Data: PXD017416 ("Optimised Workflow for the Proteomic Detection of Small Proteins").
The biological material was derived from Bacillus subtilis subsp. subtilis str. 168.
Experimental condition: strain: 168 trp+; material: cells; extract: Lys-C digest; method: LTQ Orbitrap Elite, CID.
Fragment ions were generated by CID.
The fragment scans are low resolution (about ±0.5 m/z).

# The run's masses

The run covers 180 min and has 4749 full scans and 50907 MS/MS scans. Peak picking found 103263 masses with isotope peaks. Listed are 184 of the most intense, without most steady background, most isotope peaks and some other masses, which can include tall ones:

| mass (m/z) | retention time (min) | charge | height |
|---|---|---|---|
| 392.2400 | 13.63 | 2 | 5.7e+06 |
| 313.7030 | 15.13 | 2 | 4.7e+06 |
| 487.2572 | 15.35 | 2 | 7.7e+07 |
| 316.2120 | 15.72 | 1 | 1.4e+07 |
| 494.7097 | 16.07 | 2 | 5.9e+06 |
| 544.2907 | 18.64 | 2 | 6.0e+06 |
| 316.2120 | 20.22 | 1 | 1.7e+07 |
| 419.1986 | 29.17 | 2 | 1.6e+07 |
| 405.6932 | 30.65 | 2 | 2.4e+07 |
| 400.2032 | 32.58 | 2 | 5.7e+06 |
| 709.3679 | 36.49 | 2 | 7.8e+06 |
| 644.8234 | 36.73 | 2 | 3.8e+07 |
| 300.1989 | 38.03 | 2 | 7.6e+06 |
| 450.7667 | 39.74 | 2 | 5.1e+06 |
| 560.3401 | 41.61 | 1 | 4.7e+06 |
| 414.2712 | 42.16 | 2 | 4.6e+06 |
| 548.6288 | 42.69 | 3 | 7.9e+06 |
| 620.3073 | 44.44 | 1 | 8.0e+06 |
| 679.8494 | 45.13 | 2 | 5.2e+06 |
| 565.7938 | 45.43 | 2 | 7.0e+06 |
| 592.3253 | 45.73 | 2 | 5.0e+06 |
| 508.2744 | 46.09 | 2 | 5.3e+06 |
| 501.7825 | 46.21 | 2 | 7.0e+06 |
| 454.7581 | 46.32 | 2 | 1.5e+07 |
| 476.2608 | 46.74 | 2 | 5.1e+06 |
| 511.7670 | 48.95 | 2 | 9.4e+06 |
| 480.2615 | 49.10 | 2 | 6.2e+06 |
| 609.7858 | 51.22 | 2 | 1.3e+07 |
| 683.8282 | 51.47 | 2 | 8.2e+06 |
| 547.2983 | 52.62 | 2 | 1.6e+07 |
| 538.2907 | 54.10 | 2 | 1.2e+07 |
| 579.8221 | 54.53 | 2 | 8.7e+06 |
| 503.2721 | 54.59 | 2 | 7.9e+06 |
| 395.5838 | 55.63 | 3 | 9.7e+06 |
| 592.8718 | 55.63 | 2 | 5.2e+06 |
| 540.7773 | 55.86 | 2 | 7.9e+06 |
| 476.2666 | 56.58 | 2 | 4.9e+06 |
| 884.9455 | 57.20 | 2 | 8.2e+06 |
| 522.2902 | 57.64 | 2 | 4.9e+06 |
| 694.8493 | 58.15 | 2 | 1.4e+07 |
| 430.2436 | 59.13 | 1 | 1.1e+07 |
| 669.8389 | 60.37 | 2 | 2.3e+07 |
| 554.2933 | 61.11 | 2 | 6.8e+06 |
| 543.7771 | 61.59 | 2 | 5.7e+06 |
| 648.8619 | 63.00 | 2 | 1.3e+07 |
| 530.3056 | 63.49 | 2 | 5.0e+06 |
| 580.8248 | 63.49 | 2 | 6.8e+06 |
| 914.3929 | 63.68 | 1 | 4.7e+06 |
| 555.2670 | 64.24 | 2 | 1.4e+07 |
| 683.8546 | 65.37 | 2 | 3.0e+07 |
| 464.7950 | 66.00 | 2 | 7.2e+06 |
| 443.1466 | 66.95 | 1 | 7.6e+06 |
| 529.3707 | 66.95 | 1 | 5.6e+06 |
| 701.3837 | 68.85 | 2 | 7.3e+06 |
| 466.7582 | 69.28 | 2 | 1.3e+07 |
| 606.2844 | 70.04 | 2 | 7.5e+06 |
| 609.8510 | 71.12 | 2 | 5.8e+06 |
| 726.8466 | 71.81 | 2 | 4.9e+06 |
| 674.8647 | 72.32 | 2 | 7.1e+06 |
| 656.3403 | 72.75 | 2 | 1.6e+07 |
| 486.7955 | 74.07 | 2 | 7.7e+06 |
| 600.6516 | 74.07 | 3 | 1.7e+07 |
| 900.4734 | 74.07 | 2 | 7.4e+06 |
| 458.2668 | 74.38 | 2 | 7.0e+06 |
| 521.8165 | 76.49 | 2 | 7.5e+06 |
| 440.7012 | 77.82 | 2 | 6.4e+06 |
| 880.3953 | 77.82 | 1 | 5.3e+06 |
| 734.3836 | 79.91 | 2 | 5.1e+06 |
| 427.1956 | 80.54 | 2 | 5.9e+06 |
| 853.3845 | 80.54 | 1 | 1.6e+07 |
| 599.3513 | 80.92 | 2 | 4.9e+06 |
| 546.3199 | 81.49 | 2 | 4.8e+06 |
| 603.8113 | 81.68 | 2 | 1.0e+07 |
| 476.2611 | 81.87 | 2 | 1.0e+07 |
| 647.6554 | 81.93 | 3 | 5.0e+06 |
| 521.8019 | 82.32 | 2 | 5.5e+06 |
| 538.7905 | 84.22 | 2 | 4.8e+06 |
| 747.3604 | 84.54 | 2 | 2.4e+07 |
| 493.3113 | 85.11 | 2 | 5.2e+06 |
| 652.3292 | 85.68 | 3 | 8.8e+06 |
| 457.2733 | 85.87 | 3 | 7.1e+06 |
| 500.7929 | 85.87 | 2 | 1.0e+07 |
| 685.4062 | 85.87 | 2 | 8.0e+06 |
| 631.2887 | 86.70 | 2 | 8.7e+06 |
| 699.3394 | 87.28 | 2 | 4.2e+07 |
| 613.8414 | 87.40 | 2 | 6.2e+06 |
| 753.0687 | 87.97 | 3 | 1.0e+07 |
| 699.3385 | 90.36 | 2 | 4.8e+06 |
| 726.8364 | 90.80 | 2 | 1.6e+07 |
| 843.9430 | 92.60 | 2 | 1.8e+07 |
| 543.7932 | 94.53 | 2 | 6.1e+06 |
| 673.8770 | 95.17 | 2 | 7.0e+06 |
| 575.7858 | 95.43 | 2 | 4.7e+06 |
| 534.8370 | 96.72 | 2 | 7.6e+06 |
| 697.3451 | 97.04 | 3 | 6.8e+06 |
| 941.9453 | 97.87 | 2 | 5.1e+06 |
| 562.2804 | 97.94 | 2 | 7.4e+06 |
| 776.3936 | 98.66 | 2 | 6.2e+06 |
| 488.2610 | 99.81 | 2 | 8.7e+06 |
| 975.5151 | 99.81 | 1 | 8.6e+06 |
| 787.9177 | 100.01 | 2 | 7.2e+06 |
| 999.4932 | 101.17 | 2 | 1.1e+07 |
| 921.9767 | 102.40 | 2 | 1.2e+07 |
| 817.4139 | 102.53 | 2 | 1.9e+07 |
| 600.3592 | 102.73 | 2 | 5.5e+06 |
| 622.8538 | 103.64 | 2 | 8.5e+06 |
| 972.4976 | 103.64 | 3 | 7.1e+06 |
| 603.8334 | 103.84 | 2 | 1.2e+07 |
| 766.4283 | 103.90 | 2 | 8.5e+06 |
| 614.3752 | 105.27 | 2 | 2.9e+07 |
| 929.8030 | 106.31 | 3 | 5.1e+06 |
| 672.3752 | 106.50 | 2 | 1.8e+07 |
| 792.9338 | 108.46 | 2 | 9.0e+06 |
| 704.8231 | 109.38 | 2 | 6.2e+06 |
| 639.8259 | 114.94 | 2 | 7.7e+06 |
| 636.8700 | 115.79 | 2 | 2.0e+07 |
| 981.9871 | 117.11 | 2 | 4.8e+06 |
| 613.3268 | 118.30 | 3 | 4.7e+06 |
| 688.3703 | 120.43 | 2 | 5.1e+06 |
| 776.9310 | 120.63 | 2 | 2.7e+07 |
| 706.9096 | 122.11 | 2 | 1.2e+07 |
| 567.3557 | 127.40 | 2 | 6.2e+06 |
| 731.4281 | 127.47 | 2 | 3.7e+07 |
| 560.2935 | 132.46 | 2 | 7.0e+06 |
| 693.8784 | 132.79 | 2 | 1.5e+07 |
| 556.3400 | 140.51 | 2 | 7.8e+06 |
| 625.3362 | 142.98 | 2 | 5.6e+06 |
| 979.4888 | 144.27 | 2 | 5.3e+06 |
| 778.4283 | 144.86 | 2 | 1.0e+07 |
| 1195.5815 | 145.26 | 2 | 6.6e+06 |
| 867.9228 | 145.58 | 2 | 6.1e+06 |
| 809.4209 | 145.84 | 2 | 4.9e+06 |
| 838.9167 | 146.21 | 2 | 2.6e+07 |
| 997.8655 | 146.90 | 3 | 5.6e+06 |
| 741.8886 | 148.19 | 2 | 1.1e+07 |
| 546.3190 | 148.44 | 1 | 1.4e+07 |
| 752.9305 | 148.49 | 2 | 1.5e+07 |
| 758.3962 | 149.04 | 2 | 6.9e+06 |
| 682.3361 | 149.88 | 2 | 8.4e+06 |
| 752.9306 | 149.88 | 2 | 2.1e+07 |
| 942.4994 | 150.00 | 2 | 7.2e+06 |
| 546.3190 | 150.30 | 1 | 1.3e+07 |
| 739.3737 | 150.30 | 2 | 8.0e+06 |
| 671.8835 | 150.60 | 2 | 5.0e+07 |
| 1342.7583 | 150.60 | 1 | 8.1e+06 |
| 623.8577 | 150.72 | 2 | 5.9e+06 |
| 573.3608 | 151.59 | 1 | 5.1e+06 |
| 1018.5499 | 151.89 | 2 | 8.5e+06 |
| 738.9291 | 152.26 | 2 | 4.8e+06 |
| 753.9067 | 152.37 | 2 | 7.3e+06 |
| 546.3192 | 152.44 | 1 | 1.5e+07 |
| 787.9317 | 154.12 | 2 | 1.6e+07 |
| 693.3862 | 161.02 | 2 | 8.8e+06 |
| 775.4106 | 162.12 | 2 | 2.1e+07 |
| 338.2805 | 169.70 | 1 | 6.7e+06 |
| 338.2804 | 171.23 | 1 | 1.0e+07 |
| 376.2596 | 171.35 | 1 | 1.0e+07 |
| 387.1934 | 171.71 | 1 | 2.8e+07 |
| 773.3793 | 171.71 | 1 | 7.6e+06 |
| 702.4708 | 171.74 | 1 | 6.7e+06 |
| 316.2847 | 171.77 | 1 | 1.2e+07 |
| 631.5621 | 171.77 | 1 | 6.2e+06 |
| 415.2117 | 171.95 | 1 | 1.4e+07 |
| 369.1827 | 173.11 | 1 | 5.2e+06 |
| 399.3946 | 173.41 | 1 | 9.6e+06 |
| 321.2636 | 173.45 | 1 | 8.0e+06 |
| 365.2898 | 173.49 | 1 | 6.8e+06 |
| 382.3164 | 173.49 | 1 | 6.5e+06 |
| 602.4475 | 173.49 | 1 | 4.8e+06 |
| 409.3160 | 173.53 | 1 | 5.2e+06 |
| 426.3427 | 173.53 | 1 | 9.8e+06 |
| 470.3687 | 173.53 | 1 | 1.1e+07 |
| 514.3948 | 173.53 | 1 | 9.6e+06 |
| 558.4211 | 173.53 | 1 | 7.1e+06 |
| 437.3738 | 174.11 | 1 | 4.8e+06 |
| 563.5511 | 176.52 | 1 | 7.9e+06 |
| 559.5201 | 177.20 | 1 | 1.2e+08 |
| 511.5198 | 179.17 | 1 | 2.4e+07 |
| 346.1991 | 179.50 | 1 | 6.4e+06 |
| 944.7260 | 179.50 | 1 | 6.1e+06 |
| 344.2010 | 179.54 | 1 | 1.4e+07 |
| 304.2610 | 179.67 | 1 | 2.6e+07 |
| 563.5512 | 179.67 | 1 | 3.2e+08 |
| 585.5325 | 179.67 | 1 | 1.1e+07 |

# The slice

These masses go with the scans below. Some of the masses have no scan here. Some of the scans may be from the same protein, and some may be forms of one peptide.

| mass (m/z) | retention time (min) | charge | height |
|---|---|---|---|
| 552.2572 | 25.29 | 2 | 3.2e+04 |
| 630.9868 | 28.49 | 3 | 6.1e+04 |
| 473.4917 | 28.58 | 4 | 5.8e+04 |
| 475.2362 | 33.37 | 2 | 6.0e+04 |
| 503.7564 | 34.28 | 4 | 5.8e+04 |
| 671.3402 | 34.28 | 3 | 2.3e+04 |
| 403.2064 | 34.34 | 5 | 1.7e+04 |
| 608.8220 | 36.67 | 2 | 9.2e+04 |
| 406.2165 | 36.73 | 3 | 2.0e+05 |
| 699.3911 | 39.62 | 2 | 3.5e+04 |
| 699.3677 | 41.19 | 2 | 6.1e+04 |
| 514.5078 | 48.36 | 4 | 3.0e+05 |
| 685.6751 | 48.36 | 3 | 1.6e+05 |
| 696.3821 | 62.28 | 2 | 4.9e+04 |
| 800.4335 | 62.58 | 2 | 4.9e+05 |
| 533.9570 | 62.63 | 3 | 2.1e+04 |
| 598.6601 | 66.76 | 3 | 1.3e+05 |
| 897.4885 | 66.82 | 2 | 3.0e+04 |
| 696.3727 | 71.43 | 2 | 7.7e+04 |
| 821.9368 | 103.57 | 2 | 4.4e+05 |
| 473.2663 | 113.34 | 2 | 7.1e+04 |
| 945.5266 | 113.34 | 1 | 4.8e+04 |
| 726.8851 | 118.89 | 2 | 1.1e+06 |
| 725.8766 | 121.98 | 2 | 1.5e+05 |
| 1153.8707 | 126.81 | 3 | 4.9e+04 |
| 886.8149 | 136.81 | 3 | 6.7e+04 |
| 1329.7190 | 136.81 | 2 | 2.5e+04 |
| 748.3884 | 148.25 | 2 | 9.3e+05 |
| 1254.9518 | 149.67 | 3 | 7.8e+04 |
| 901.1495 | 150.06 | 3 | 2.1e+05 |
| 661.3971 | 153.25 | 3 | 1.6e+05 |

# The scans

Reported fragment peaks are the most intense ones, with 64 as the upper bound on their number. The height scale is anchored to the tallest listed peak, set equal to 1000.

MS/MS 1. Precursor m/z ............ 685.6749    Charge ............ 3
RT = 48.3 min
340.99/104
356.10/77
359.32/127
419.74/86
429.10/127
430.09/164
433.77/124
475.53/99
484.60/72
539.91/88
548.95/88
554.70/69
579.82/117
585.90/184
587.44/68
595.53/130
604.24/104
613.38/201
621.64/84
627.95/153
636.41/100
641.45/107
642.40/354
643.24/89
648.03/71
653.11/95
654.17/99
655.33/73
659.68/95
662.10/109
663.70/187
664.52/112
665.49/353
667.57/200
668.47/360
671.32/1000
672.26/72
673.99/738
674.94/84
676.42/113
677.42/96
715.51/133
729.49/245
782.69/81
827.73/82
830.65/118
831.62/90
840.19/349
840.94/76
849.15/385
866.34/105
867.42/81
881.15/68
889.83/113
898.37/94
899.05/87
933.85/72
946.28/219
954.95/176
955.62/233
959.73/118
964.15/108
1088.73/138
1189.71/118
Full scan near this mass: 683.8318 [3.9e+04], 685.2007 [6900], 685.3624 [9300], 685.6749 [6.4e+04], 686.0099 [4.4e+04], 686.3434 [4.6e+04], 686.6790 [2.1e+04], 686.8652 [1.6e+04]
Interpreted peaks:
y3: 359.32
b8^2: 433.77
b9-18^2: 475.53
b10^2: 548.95
y5: 587.44
y10^2: 595.53
b11^2: 613.38
y17^3: 648.03
b12-18^2: 662.10
y6: 715.51
b7: 729.49
b14-18^2: 782.69
y7: 830.65
b15-18^2: 840.19
b15^2: 849.15
b8: 866.34
b16^2: 898.37
b17-18^2: 946.28
b17^2: 954.95
y8: 959.73
y9: 1088.73
y10: 1189.71
Best hit: (carb)-AADRNTGHTEEDKLDVLK
Match confidence: 70%
From: Cryptic catabolic NAD-specific glutamate dehydrogenase GudB (gudB, P50735), if the peptide is right

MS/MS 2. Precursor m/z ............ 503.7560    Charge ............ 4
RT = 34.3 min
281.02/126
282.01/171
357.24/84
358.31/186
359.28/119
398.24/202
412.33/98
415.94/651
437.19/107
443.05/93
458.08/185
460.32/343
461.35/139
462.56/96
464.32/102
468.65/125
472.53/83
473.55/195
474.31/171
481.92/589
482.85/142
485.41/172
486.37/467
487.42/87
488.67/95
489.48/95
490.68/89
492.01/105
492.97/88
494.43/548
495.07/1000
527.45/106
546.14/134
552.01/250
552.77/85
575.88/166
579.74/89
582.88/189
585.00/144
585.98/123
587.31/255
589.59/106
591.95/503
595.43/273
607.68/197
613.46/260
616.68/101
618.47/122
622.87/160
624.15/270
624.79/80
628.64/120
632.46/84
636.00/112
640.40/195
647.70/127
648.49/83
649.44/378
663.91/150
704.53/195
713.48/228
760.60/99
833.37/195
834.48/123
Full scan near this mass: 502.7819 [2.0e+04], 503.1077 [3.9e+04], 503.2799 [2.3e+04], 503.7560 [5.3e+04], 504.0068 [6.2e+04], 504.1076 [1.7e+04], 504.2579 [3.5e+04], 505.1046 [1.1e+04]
Interpreted peaks:
b8^2: 412.33
y7^2: 415.94
b10^2: 527.45
y5: 587.31
b11^2: 591.95
y10^2: 595.43
b12^2: 649.44
y11^2: 663.91
b13^2: 713.48
Best hit: AADRNTGHTEEDKLDVLK
Match confidence: 99%
From: Cryptic catabolic NAD-specific glutamate dehydrogenase GudB (gudB, P50735)

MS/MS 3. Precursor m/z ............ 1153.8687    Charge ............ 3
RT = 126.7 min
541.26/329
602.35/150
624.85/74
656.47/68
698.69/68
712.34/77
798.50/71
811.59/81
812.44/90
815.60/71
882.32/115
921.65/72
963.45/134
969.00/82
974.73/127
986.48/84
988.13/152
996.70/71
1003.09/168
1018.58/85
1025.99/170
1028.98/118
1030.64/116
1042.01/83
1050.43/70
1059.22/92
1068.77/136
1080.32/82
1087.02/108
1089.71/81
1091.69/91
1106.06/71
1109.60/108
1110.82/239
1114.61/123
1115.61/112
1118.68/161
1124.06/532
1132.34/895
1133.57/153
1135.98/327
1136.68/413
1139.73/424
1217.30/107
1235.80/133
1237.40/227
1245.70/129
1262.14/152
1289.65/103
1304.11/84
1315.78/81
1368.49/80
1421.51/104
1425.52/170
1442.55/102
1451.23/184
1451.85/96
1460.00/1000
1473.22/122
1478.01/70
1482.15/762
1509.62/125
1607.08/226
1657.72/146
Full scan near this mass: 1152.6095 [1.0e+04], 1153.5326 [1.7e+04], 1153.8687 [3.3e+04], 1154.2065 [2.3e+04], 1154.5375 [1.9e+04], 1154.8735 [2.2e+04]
Interpreted peaks:
b5: 541.26
b12^2: 656.47
b8: 882.32
b17^2: 1025.99
b19-18^2 or y18-18^2: 1109.60
y18^2 or b19^2: 1118.68
y21^2: 1289.65
b22^2: 1304.11
b23^2: 1368.49
b24^2: 1425.52
y24-18^2: 1451.23
y24^2: 1460.00
b25-18^2: 1473.22
b25^2: 1482.15
y25^2: 1509.62
Best hit: TQVLVPN(deam)ELTQSFFERC(cam)QGQQDQDISYNN
Match confidence: 65%
From: Protein RibT (ribT, P17622), if the peptide is right

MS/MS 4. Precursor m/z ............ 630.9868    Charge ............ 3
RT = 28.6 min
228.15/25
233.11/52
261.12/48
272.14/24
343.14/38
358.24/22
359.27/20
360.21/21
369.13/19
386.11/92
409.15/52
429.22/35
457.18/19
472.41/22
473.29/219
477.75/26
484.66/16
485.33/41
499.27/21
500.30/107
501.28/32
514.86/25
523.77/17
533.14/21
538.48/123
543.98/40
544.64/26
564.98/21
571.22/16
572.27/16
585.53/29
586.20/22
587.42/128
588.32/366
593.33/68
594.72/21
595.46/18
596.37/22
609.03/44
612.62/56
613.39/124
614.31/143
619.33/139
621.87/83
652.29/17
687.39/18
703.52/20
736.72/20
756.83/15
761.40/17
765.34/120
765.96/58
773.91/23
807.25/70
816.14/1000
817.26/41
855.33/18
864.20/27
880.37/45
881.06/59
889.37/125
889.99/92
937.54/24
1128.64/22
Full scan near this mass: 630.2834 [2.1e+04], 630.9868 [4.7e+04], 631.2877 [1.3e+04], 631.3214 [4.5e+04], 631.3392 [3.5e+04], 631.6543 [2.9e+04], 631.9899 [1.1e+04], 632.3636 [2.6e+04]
Interpreted peaks:
a2: 233.11
b2: 261.12
y8^2: 409.15
y9^2: 477.75
y16-18^3: 587.42
y6: 588.32
b10^2: 594.72
b14^2: 773.91
y15^2: 816.14
y16^2: 889.37
b8: 937.54
Best hit: IFTGYRAQHNDSVGPTK
Match confidence: 99%
From: Cryptic catabolic NAD-specific glutamate dehydrogenase GudB (gudB, P50735)

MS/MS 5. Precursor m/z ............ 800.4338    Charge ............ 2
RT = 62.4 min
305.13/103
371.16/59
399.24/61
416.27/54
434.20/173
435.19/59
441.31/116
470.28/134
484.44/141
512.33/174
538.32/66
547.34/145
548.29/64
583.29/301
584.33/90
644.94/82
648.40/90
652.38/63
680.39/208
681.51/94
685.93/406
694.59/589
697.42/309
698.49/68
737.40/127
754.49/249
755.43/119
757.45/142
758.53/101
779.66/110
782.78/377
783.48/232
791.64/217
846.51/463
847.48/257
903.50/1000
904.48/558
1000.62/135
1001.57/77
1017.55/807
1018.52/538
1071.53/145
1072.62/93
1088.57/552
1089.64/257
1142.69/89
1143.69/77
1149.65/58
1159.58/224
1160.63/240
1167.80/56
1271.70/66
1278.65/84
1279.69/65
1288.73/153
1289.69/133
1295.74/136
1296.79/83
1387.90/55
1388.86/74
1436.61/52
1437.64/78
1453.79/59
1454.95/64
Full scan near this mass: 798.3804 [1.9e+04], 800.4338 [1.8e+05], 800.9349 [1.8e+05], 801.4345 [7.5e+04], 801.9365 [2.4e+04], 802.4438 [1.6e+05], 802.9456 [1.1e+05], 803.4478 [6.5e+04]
Interpreted peaks:
y3: 305.13
y4-18: 416.27
y4: 434.20
y4 isotope: 435.19
b4: 441.31
b5: 512.33
y5: 547.34
y5 isotope: 548.29
b6: 583.29
b6 isotope: 584.33
y13^2: 644.94
y6: 648.40
b7-17: 680.39
b7-17 isotope: 681.51
y14^2: 694.59
b7: 697.42
b7 isotope: 698.49
b8-17: 737.40
b8: 754.49
b8 isotope: 755.43
precursor-18^2: 791.64
y8: 846.51
y8 isotope: 847.48
y9: 903.50
y9 isotope: 904.48
y10: 1017.55
y10 isotope: 1018.52
y11-17: 1071.53
y11-17 isotope: 1072.62
y11: 1088.57
y11 isotope: 1089.64
y12-17: 1142.69
y12-17 isotope: 1143.69
b12-17: 1149.65
y12: 1159.58
y13-17: 1271.70
b13-17: 1278.65
b13-17 isotope: 1279.69
y13: 1288.73
y13 isotope: 1289.69
b13: 1295.74
b13 isotope: 1296.79
y14: 1387.90
b15-17: 1436.61
b15: 1453.79
b15 isotope: 1454.95
Best hit: IVVEAANGPTTLEGTK
Match confidence: 99%
From: Cryptic catabolic NAD-specific glutamate dehydrogenase GudB (gudB, P50735)

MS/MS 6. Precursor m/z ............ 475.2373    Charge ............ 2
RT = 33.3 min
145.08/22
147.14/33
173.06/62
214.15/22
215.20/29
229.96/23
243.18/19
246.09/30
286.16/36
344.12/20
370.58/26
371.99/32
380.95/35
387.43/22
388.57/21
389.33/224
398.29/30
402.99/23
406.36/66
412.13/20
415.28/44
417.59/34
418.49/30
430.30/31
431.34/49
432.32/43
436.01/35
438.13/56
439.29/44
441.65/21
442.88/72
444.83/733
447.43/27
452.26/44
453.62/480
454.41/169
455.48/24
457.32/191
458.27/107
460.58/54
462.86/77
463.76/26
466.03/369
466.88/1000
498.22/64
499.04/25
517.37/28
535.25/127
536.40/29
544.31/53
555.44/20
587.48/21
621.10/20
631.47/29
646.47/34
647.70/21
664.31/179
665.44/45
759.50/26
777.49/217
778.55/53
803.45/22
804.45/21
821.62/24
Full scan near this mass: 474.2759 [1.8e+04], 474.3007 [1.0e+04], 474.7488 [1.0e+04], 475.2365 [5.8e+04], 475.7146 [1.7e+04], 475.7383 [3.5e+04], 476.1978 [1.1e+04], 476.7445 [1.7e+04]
Interpreted peaks:
a1: 145.08
y1: 147.14
b1: 173.06
b2: 286.16
y3-17 or y6^2: 389.33
y3: 406.36
b3: 415.28
precursor-18^2: 466.03
y4-18: 517.37
y4: 535.25
y4 isotope: 536.40
b4: 544.31
y5-18: 646.47
y5: 664.31
y5 isotope: 665.44
y6-18: 759.50
y6: 777.49
y6 isotope: 778.55
b6: 803.45
Best hit: (carb)-ELEEMKK
Match confidence: 90%
From: Protein DegV (degV, P32436)

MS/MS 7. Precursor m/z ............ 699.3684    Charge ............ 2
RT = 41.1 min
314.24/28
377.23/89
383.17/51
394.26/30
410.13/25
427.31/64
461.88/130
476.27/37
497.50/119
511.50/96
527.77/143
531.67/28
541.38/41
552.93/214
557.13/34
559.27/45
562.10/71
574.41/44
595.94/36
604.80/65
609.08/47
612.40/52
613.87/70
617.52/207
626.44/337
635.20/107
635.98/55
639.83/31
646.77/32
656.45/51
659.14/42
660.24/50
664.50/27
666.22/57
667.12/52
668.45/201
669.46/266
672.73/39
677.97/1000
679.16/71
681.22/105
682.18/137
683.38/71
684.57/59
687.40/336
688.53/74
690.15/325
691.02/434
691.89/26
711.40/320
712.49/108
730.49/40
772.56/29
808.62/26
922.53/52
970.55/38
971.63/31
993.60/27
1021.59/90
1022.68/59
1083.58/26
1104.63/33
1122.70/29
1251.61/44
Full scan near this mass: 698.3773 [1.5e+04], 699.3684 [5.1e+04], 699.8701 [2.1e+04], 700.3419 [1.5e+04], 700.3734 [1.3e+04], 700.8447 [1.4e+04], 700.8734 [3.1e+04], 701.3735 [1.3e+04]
Interpreted peaks:
y3: 377.23
b4-17: 410.13
b4: 427.31
b8^2: 461.88
y4: 476.27
b9^2: 511.50
b10-18^2: 552.93
b5: 574.41
b11-18^2: 617.52
b11^2: 626.44
y6-18: 669.46
y6: 687.40
y6 isotope: 688.53
precursor-18^2: 690.15
b6: 711.40
b6 isotope: 712.49
b7: 808.62
b8: 922.53
a9: 993.60
b9: 1021.59
b9 isotope: 1022.68
b10-18: 1104.63
b10: 1122.70
b11: 1251.61
Best hit: (carb)-GGIRFHPNVTEK
Match confidence: 80%
From: Cryptic catabolic NAD-specific glutamate dehydrogenase GudB (gudB, P50735), if the peptide is right

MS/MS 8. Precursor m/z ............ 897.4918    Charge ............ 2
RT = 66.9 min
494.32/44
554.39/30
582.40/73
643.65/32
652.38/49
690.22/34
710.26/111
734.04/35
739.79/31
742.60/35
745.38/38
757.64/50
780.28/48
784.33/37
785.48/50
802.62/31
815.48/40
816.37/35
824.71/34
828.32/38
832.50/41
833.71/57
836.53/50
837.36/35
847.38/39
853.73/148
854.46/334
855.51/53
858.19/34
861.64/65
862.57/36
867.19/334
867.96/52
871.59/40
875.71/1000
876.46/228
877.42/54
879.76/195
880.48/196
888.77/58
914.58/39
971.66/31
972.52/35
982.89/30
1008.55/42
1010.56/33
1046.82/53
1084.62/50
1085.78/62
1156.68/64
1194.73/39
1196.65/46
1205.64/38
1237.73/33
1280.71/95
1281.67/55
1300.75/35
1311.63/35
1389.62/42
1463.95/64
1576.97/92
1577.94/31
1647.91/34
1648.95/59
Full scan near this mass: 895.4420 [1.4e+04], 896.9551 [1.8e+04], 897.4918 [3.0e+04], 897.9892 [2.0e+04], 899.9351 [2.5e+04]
Interpreted peaks:
y4: 494.32
a6: 554.39
b6: 582.40
b7: 710.26
y16^2: 833.71
y9: 880.48
b9: 914.58
b10: 971.66
y10-17: 1010.56
y11: 1084.62
b11: 1085.78
b12: 1156.68
y12-18: 1194.73
b13-17: 1196.65
b14: 1300.75
y13: 1311.63
b15: 1463.95
b16: 1576.97
b16 isotope: 1577.94
y16-17: 1648.95
Best hit: GARVVVQGFGNAGSYLAK
Match confidence: 90%
From: Cryptic catabolic NAD-specific glutamate dehydrogenase GudB (gudB, P50735)

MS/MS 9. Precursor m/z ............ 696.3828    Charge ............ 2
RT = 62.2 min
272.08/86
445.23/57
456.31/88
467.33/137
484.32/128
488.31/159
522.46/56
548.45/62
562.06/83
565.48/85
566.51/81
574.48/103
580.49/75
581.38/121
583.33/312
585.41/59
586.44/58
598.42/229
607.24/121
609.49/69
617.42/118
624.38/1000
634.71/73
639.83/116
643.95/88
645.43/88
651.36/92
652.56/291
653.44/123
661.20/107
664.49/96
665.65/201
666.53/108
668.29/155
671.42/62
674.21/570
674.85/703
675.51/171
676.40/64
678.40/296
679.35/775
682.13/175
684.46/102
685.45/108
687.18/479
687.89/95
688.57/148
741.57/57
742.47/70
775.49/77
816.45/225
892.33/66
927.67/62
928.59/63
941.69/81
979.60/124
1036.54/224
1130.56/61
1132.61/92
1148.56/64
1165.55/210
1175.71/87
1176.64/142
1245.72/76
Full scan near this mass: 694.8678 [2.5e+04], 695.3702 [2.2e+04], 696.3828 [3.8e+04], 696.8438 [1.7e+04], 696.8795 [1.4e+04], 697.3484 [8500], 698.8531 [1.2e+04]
Interpreted peaks:
y4: 488.31
a5: 548.45
y10^2: 583.33
y5: 617.42
y11^2: 639.83
y6-17: 671.42
precursor-18^2: 687.18
b7: 775.49
y7: 816.45
y8: 979.60
y9: 1036.54
b10: 1132.61
y10-17: 1148.56
y10: 1165.55
b11: 1245.72
Best hit: ILEGYQAEGK(carb)IK
Match confidence: 85%
From: UPF0045 protein YqgV (yqgV, P54499)

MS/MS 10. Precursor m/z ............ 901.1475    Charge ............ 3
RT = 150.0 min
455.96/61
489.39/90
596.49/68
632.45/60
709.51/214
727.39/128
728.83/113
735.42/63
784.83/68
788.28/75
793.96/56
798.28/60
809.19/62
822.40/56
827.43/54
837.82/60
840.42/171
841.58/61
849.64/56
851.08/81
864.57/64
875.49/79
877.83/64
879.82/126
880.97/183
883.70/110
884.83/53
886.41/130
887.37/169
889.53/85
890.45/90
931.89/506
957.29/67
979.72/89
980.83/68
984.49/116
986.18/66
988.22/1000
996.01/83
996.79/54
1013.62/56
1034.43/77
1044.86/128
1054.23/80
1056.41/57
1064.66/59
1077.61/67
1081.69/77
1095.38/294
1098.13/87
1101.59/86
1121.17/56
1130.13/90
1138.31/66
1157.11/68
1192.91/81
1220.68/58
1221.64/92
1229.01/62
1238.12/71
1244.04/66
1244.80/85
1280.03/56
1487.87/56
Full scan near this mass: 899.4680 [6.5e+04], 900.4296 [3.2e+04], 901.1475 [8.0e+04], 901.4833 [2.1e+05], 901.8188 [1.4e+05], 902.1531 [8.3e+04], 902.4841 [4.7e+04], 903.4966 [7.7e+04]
Interpreted peaks:
y4: 489.39
y12^2: 632.45
b7-18: 709.51
b7: 727.39
b8: 840.42
b8 isotope: 841.58
y8-18: 875.49
y18^2: 931.89
y19^2: 988.22
y20^2: 1044.86
y21^2: 1095.38
b22-18^2: 1098.13
Best hit: (carb)-AIADVTIIPIGTETPSVSAYVADVQK
Match confidence: 35%
From: UPF0045 protein YqgV (yqgV, P54499), if the peptide is right

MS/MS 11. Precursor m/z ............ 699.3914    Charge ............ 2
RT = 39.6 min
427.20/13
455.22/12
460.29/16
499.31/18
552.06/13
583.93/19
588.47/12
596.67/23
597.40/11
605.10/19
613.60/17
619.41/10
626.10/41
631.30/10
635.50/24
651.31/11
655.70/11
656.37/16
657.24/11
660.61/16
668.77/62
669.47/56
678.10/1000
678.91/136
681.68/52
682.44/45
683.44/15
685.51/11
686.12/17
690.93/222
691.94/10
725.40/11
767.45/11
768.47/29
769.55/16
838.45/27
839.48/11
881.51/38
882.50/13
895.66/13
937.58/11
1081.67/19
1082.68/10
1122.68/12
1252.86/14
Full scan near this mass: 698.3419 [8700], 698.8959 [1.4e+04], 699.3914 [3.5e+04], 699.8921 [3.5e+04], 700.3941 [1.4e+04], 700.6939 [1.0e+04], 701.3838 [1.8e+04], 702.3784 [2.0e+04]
Interpreted peaks:
y6: 768.47
y6 isotope: 769.55
y7: 881.51
y7 isotope: 882.50
Best hit: STQTVIHK(carb)ALEK
Match confidence: 80%
From: Cryptic catabolic NAD-specific glutamate dehydrogenase GudB (gudB, P50735), if the peptide is right

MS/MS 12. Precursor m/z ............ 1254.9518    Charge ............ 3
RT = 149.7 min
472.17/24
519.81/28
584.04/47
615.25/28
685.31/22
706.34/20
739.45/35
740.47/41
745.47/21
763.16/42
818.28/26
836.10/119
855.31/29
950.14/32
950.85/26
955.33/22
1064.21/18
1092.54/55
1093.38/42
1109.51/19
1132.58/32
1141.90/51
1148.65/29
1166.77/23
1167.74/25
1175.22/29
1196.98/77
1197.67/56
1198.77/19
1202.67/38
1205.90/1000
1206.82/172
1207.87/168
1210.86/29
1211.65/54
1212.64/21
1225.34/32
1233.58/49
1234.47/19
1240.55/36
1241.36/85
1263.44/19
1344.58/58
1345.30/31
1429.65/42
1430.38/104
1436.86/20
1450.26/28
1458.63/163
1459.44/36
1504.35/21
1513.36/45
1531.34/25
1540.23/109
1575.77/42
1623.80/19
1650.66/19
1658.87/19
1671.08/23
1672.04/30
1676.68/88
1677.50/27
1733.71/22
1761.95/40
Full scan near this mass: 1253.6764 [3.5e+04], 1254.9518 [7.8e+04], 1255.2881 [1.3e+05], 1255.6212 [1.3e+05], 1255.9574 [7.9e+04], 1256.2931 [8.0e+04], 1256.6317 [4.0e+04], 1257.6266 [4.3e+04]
Interpreted peaks:
b7: 685.31
y7: 739.45
y14^2: 836.10
y16^2: 950.14
y19^2: 1092.54
y10: 1166.77
y21^2: 1205.90
b23^2: 1241.36
y23^2: 1344.58
y25^2: 1429.65
y26^2: 1458.63
y27^2: 1540.23
y14: 1671.08
y14 isotope: 1672.04
y30^2: 1676.68
Best hit: (carb)-VVGISDAYGGLYDPEGLDIDYLLDRRDSFGTVTK
Match confidence: 35%
From: Cryptic catabolic NAD-specific glutamate dehydrogenase GudB (gudB, P50735), if the peptide is right

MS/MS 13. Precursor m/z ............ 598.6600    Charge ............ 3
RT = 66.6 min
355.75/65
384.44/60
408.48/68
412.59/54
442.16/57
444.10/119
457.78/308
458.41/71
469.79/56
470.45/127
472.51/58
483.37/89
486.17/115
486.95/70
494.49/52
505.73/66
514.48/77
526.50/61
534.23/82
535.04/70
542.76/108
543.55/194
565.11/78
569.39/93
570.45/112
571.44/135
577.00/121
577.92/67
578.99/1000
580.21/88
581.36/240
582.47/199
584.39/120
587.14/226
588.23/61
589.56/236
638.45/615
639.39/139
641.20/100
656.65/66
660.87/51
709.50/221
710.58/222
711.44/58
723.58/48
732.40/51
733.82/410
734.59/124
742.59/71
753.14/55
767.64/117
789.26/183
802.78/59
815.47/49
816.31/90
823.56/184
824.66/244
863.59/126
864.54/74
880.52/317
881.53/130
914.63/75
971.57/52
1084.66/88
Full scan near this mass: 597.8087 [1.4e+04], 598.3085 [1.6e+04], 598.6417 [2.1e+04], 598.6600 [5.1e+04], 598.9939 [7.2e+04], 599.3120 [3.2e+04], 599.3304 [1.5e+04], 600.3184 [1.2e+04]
Same neutral mass as scan 8, at another charge and at about the same time. Recurring here: scan 8's b7, b9, b10, y4, y9 and y11.
Interpreted peaks:
b9^2: 457.78
b5: 483.37
y4: 494.49
y10^2: 514.48
b11^2: 543.55
b12^2: 578.99
y5: 581.36
y6: 638.45
y6 isotope: 639.39
y13^2: 656.65
y7: 709.50
b7: 710.58
b7 isotope: 711.44
b15^2: 732.40
b8: 767.64
b16^2: 789.26
y8: 823.56
b17^2 or y16-18^2: 824.66
y9: 880.52
y9 isotope: 881.53
b9: 914.63
b10: 971.57
y11: 1084.66
Best hit: GARVVVQGFGNAGSYLAK
Match confidence: 99%
From: Cryptic catabolic NAD-specific glutamate dehydrogenase GudB (gudB, P50735)

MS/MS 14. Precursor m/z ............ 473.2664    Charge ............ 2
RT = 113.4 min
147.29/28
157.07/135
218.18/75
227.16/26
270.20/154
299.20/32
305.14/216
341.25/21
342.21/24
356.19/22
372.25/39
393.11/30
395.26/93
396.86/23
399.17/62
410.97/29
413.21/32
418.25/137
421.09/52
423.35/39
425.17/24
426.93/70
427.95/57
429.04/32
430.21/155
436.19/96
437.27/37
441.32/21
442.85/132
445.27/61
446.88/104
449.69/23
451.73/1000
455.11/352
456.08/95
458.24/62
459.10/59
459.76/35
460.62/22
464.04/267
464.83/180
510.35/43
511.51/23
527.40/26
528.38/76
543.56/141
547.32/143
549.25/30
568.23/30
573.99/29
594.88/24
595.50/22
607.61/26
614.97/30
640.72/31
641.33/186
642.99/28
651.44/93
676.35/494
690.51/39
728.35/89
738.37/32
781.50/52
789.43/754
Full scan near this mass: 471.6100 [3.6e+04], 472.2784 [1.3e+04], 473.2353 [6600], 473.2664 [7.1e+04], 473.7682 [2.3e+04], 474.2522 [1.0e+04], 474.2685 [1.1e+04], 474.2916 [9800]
Interpreted peaks:
b1: 157.07
y2: 218.18
b2: 270.20
y3: 305.14
y7^2: 395.26
b3: 399.17
y4: 418.25
b4-18: 510.35
b4: 528.38
y5: 547.32
b5: 641.33
y6: 676.35
b6: 728.35
b7-18: 781.50
y7: 789.43
Best hit: (carb)-IIEELSAK
Match confidence: 85%
From: Protein DegV (degV, P32436)

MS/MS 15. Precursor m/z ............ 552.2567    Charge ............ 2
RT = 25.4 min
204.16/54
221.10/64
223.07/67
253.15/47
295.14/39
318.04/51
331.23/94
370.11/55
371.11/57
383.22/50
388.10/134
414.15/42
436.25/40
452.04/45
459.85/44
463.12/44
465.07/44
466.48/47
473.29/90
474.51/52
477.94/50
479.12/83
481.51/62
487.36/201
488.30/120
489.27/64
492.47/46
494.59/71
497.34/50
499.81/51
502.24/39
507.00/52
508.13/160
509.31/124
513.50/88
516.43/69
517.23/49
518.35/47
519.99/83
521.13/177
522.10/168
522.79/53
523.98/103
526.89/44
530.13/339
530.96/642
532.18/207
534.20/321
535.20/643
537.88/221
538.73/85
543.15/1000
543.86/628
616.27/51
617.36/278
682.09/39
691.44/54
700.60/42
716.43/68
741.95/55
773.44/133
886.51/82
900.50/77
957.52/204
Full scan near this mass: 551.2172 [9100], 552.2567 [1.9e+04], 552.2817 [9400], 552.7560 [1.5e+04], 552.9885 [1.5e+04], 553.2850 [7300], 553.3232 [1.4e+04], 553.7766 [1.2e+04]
Interpreted peaks: no ion series assigned
Best hit: none found

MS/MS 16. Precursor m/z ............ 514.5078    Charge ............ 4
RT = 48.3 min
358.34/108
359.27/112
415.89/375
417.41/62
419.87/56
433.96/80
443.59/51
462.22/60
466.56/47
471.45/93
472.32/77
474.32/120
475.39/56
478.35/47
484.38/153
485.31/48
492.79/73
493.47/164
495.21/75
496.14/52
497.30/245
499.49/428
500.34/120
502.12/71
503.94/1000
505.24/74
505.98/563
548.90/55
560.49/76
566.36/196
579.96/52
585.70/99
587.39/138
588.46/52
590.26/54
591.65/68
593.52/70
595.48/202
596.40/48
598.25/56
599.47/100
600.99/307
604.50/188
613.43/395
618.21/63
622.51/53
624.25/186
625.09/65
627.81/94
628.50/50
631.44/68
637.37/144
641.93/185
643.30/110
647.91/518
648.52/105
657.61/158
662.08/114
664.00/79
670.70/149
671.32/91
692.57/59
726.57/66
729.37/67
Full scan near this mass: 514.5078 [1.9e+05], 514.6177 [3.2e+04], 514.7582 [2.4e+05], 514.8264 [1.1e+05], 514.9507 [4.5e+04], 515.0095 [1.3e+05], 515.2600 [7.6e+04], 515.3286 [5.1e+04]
Relative to scan 2, the neutral mass is about 43.01 Da heavier. Recurring here: scan 2's y5, y7^2 and y10^2. Moved by the same mass, divided by the ion's charge: that scan's b8^2 to 433.96, b11^2 to 613.43, b12^2 to 670.70.
Interpreted peaks:
y3: 359.27
y7^2: 415.89
b8^2: 433.96
y4: 474.32
b9^2: 484.38
y5: 587.39
y5 isotope: 588.46
y10^2: 595.48
b11^2: 613.43
y17^3: 647.91
b12^2: 670.70
b7: 729.37
Best hit: (carb)-AADRNTGHTEEDKLDVLK
Match confidence: 50%
From: Cryptic catabolic NAD-specific glutamate dehydrogenase GudB (gudB, P50735), if the peptide is right

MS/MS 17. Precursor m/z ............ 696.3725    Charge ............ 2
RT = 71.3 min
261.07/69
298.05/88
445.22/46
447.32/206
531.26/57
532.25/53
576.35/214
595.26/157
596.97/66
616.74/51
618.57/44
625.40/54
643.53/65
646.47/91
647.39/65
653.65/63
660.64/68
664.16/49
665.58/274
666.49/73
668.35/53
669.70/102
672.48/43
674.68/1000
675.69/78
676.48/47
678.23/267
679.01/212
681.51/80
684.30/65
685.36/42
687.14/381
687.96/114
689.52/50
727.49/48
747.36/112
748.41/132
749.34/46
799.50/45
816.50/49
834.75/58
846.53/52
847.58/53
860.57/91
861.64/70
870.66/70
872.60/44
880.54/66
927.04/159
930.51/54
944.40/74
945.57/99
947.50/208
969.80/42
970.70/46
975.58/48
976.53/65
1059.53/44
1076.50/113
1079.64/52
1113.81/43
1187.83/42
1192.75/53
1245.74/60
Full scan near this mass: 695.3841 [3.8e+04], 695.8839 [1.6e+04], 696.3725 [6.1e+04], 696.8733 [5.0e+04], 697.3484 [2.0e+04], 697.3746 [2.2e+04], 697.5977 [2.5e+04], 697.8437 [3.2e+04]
Interpreted peaks:
y2: 261.07
b4: 445.22
y4: 447.32
y5: 576.35
y10^2: 595.26
y6-17: 672.48
precursor-18^2: 687.14
y6: 689.52
b7-17: 799.50
b7: 816.50
y7: 860.57
y8-17: 930.51
b8: 945.57
y8: 947.50
y9-17: 1059.53
y9: 1076.50
b11: 1245.74
Best hit: TTLESK(carb)IESVNK
Match confidence: 90%
From: UPF0045 protein YqgV (yqgV, P54499)

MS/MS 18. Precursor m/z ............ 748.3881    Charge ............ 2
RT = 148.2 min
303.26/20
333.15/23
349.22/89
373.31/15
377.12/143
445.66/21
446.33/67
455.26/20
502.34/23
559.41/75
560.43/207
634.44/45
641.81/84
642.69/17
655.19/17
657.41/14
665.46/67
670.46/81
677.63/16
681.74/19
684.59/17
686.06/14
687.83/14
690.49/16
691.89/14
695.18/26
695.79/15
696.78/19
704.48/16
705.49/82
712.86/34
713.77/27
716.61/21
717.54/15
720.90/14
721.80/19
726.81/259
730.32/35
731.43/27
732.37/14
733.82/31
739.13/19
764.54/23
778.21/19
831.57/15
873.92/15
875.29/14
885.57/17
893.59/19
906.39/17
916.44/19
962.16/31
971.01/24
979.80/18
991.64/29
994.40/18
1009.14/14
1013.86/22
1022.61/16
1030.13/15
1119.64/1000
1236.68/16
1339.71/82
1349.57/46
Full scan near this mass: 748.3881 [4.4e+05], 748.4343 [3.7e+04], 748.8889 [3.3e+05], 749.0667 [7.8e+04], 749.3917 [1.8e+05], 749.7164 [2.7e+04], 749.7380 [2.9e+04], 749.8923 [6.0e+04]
Interpreted peaks:
a3: 349.22
y3: 373.31
b3: 377.12
a4: 446.33
y4: 502.34
y9^2: 560.43
y10^2: 641.81
y5: 665.46
y11^2: 670.46
y6: 764.54
y9: 1119.64
y11: 1339.71
b11: 1349.57
Best hit: (carb)-LGYPEEVYELLK
Match confidence: 90%
From: Cryptic catabolic NAD-specific glutamate dehydrogenase GudB (gudB, P50735)

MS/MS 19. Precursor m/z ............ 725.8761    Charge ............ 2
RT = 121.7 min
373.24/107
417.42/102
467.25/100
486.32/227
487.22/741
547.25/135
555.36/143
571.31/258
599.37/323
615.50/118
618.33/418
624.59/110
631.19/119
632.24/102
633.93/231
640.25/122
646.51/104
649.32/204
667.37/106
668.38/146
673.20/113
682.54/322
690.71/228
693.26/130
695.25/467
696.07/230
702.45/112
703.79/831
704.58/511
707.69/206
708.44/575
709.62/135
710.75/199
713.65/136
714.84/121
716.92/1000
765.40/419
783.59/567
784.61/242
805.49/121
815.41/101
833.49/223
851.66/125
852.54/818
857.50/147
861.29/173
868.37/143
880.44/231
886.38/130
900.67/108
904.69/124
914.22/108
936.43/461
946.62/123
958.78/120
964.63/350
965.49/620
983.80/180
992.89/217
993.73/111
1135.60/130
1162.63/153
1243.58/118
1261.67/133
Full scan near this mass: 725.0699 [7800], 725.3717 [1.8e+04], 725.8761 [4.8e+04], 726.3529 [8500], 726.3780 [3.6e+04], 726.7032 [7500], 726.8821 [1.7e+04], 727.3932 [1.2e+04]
Interpreted peaks:
b4: 373.24
b5: 486.32
y4: 487.22
b6: 599.37
y5: 618.33
y11^2: 633.93
b7-18: 668.38
precursor-18^2: 716.92
y6: 765.40
a8: 805.49
b8-18: 815.41
b8: 833.49
y7: 852.54
b9-18: 946.62
b9: 964.63
y8: 965.49
y10: 1135.60
Best hit: IAMGLLSFMPNEK
Match confidence: 99%
From: Protein RibT (ribT, P17622)

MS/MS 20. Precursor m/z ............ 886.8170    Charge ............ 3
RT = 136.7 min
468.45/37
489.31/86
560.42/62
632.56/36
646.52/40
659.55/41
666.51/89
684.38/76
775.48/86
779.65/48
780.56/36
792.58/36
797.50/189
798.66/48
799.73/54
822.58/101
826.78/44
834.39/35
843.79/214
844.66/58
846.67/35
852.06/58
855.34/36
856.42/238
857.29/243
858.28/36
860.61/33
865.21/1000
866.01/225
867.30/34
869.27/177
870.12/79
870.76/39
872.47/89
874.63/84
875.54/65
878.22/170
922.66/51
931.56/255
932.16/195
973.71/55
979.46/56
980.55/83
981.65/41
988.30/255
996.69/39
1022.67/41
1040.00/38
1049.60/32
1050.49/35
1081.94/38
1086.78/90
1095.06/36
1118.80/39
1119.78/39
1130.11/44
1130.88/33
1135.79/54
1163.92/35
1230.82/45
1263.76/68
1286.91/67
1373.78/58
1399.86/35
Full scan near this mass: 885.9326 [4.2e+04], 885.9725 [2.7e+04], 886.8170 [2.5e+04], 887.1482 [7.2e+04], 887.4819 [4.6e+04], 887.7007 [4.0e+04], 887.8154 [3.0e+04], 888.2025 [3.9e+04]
Interpreted peaks:
y4: 489.31
y5: 560.42
y6: 659.55
b7-18: 666.51
b7: 684.38
b8: 797.50
b8 isotope: 798.66
y7: 822.58
b18-18^2 or y17-17^2: 874.63
y18^2: 931.56
y9: 980.55
y9 isotope: 981.65
y19^2: 988.30
y21^2: 1095.06
y12: 1263.76
Best hit: AIADVTIIPIGTETPSVSAYVADVQK
Match confidence: 90%
From: UPF0045 protein YqgV (yqgV, P54499)

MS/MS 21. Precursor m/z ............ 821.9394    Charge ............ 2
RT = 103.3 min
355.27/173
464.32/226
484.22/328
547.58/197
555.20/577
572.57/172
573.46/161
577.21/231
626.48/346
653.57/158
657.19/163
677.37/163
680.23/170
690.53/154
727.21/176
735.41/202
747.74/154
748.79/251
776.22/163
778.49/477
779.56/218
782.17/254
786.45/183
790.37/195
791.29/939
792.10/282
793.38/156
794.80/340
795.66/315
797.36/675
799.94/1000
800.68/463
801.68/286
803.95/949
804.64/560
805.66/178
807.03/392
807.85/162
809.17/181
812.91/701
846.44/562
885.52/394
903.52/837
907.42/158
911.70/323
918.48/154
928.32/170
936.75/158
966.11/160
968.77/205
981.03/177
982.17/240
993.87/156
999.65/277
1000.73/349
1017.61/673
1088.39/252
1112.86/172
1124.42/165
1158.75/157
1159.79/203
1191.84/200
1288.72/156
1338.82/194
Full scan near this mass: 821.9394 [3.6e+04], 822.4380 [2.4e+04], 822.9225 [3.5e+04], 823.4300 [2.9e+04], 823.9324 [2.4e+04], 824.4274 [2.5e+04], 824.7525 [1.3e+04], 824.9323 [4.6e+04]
Relative to scan 5, the neutral mass is about 43.01 Da heavier. Recurring here: that scan's y8, y9, y10, y11, y12 and y13. Moved by the same mass: scan 5's b4 to 484.22, b5 to 555.20, b6 to 626.48, b8 to 797.36, b13 to 1338.82.
Interpreted peaks:
b3: 355.27
b4: 484.22
b5: 555.20
b6: 626.48
b8: 797.36
precursor-18^2: 812.91
y8: 846.44
y9: 903.52
y10: 1017.61
y11: 1088.39
y12: 1159.79
y13: 1288.72
b13: 1338.82
Best hit: (carb)-IVVEAANGPTTLEGTK
Match confidence: 90%
From: Cryptic catabolic NAD-specific glutamate dehydrogenase GudB (gudB, P50735)

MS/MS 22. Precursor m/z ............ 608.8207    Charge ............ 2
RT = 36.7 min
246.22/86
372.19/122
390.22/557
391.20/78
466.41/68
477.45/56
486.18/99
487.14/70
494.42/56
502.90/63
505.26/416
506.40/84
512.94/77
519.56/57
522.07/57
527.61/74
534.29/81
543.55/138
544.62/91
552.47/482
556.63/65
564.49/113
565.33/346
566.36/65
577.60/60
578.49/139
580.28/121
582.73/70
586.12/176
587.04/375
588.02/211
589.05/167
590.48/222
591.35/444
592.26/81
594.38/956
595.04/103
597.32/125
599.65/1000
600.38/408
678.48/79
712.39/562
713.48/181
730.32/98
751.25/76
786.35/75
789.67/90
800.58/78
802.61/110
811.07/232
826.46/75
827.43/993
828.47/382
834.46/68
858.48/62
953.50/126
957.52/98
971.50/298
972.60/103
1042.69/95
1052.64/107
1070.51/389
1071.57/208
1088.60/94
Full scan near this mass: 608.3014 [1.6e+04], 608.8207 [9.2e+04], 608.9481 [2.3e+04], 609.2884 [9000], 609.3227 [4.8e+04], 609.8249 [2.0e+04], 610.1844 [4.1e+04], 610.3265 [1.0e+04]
Interpreted peaks:
y2: 246.22
y4-18: 372.19
y4: 390.22
y4 isotope: 391.20
b4: 466.41
y5: 505.26
y5 isotope: 506.40
y10^2: 552.47
b5-17: 580.28
b5: 597.32
precursor-18^2: 599.65
b6: 712.39
b6 isotope: 713.48
y7: 751.25
b7: 827.43
b7 isotope: 828.47
b9-18: 953.50
b9: 971.50
b9 isotope: 972.60
b10: 1070.51
b10 isotope: 1071.57
Best hit: IPVRMDDGSVK
Match confidence: 99%
From: Cryptic catabolic NAD-specific glutamate dehydrogenase GudB (gudB, P50735)

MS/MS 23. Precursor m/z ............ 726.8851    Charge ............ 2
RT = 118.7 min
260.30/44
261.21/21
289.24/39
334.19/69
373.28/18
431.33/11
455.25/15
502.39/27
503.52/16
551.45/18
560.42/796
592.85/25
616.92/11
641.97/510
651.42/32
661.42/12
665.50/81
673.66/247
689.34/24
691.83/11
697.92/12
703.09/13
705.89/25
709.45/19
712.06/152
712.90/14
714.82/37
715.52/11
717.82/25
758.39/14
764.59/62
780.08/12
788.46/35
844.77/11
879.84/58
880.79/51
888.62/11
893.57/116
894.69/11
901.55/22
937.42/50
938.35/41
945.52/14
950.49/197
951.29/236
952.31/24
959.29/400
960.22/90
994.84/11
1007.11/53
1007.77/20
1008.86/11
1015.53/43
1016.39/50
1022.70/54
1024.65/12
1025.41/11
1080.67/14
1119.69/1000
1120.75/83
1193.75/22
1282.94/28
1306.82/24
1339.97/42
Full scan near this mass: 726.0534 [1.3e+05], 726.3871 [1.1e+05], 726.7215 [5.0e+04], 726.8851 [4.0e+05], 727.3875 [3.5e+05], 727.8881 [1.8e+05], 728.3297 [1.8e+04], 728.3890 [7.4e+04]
Against scan 18, this peptide measures about 43.01 Da lighter. Shared peaks include that scan's y4, y5, y6, y9 and y10^2. Moved by the same mass: scan 18's b3 to 334.19, b11 to 1306.82.
Interpreted peaks:
y2: 260.30
b3: 334.19
y4: 502.39
b5: 560.42
y10^2: 641.97
y5: 665.50
b6: 689.34
y6: 764.59
b7: 788.46
y7: 893.57
y7 isotope: 894.69
y8: 1022.70
y9: 1119.69
y9 isotope: 1120.75
b10: 1193.75
b11: 1306.82
Best hit: LGYPEEVYELLK
Match confidence: 99%
From: Cryptic catabolic NAD-specific glutamate dehydrogenase GudB (gudB, P50735)

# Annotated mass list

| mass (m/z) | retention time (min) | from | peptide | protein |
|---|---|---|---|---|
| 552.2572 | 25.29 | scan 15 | unknown | - |
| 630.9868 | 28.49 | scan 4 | IFTGYRAQHNDSVGPTK | gudB |
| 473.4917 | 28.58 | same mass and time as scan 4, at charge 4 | IFTGYRAQHNDSVGPTK | gudB |
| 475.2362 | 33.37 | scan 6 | (carb)-ELEEMKK | degV |
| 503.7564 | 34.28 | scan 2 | AADRNTGHTEEDKLDVLK | gudB |
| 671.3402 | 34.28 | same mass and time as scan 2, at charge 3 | AADRNTGHTEEDKLDVLK | gudB |
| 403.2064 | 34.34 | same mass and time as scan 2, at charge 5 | AADRNTGHTEEDKLDVLK | gudB |
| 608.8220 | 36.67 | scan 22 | IPVRMDDGSVK | gudB |
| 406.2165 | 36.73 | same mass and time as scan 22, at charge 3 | IPVRMDDGSVK | gudB |
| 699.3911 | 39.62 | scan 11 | STQTVIHK(carb)ALEK (uncertain) | gudB, if the peptide is right |
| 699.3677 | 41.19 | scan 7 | (carb)-GGIRFHPNVTEK (uncertain) | gudB, if the peptide is right |
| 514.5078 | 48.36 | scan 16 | (carb)-AADRNTGHTEEDKLDVLK (uncertain) | gudB, if the peptide is right |
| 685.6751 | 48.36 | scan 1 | (carb)-AADRNTGHTEEDKLDVLK (uncertain) | gudB, if the peptide is right |
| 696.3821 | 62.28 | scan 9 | ILEGYQAEGK(carb)IK | yqgV |
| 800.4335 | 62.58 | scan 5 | IVVEAANGPTTLEGTK | gudB |
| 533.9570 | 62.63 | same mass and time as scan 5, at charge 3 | IVVEAANGPTTLEGTK | gudB |
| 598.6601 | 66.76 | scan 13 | GARVVVQGFGNAGSYLAK | gudB |
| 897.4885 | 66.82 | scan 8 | GARVVVQGFGNAGSYLAK | gudB |
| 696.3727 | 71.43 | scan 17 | TTLESK(carb)IESVNK | yqgV |
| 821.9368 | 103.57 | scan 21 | (carb)-IVVEAANGPTTLEGTK | gudB |
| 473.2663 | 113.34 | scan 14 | (carb)-IIEELSAK | degV |
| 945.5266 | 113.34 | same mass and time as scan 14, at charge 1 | (carb)-IIEELSAK | degV |
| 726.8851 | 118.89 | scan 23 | LGYPEEVYELLK | gudB |
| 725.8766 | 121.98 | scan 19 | IAMGLLSFMPNEK | ribT |
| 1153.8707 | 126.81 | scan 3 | TQVLVPN(deam)ELTQSFFERC(cam)QGQQDQDISYNN (uncertain) | ribT, if the peptide is right |
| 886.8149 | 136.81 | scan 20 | AIADVTIIPIGTETPSVSAYVADVQK | yqgV |
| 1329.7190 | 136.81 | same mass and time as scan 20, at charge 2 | AIADVTIIPIGTETPSVSAYVADVQK | yqgV |
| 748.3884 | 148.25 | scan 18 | (carb)-LGYPEEVYELLK | gudB |
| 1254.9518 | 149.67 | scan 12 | (carb)-VVGISDAYGGLYDPEGLDIDYLLDRRDSFGTVTK (only a guess) | gudB, if the peptide is right |
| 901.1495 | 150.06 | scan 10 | (carb)-AIADVTIIPIGTETPSVSAYVADVQK (only a guess) | yqgV, if the peptide is right |
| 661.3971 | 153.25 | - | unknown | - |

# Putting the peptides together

- Scans 2, 4, 5, 8, 13, 18, 21, 22 and 23: 6 peptides of Cryptic catabolic NAD-specific glutamate dehydrogenase GudB (gudB, P50735). These scans cover residues 2-19, 32-43, 53-80, 224-241 and 323-338 of its 427 residues. Scans 1, 7, 11, 12 and 16 may belong here too.
- Scans 6 and 14: 2 peptides of Protein DegV (degV, P32436). These scans cover residues 147-153 and 243-250 of its 281 residues.
- Scans 9, 17 and 20: 3 peptides of UPF0045 protein YqgV (yqgV, P54499). These scans cover residues 2-39 and 89-100 of its 104 residues. Scan 10 may belong here too.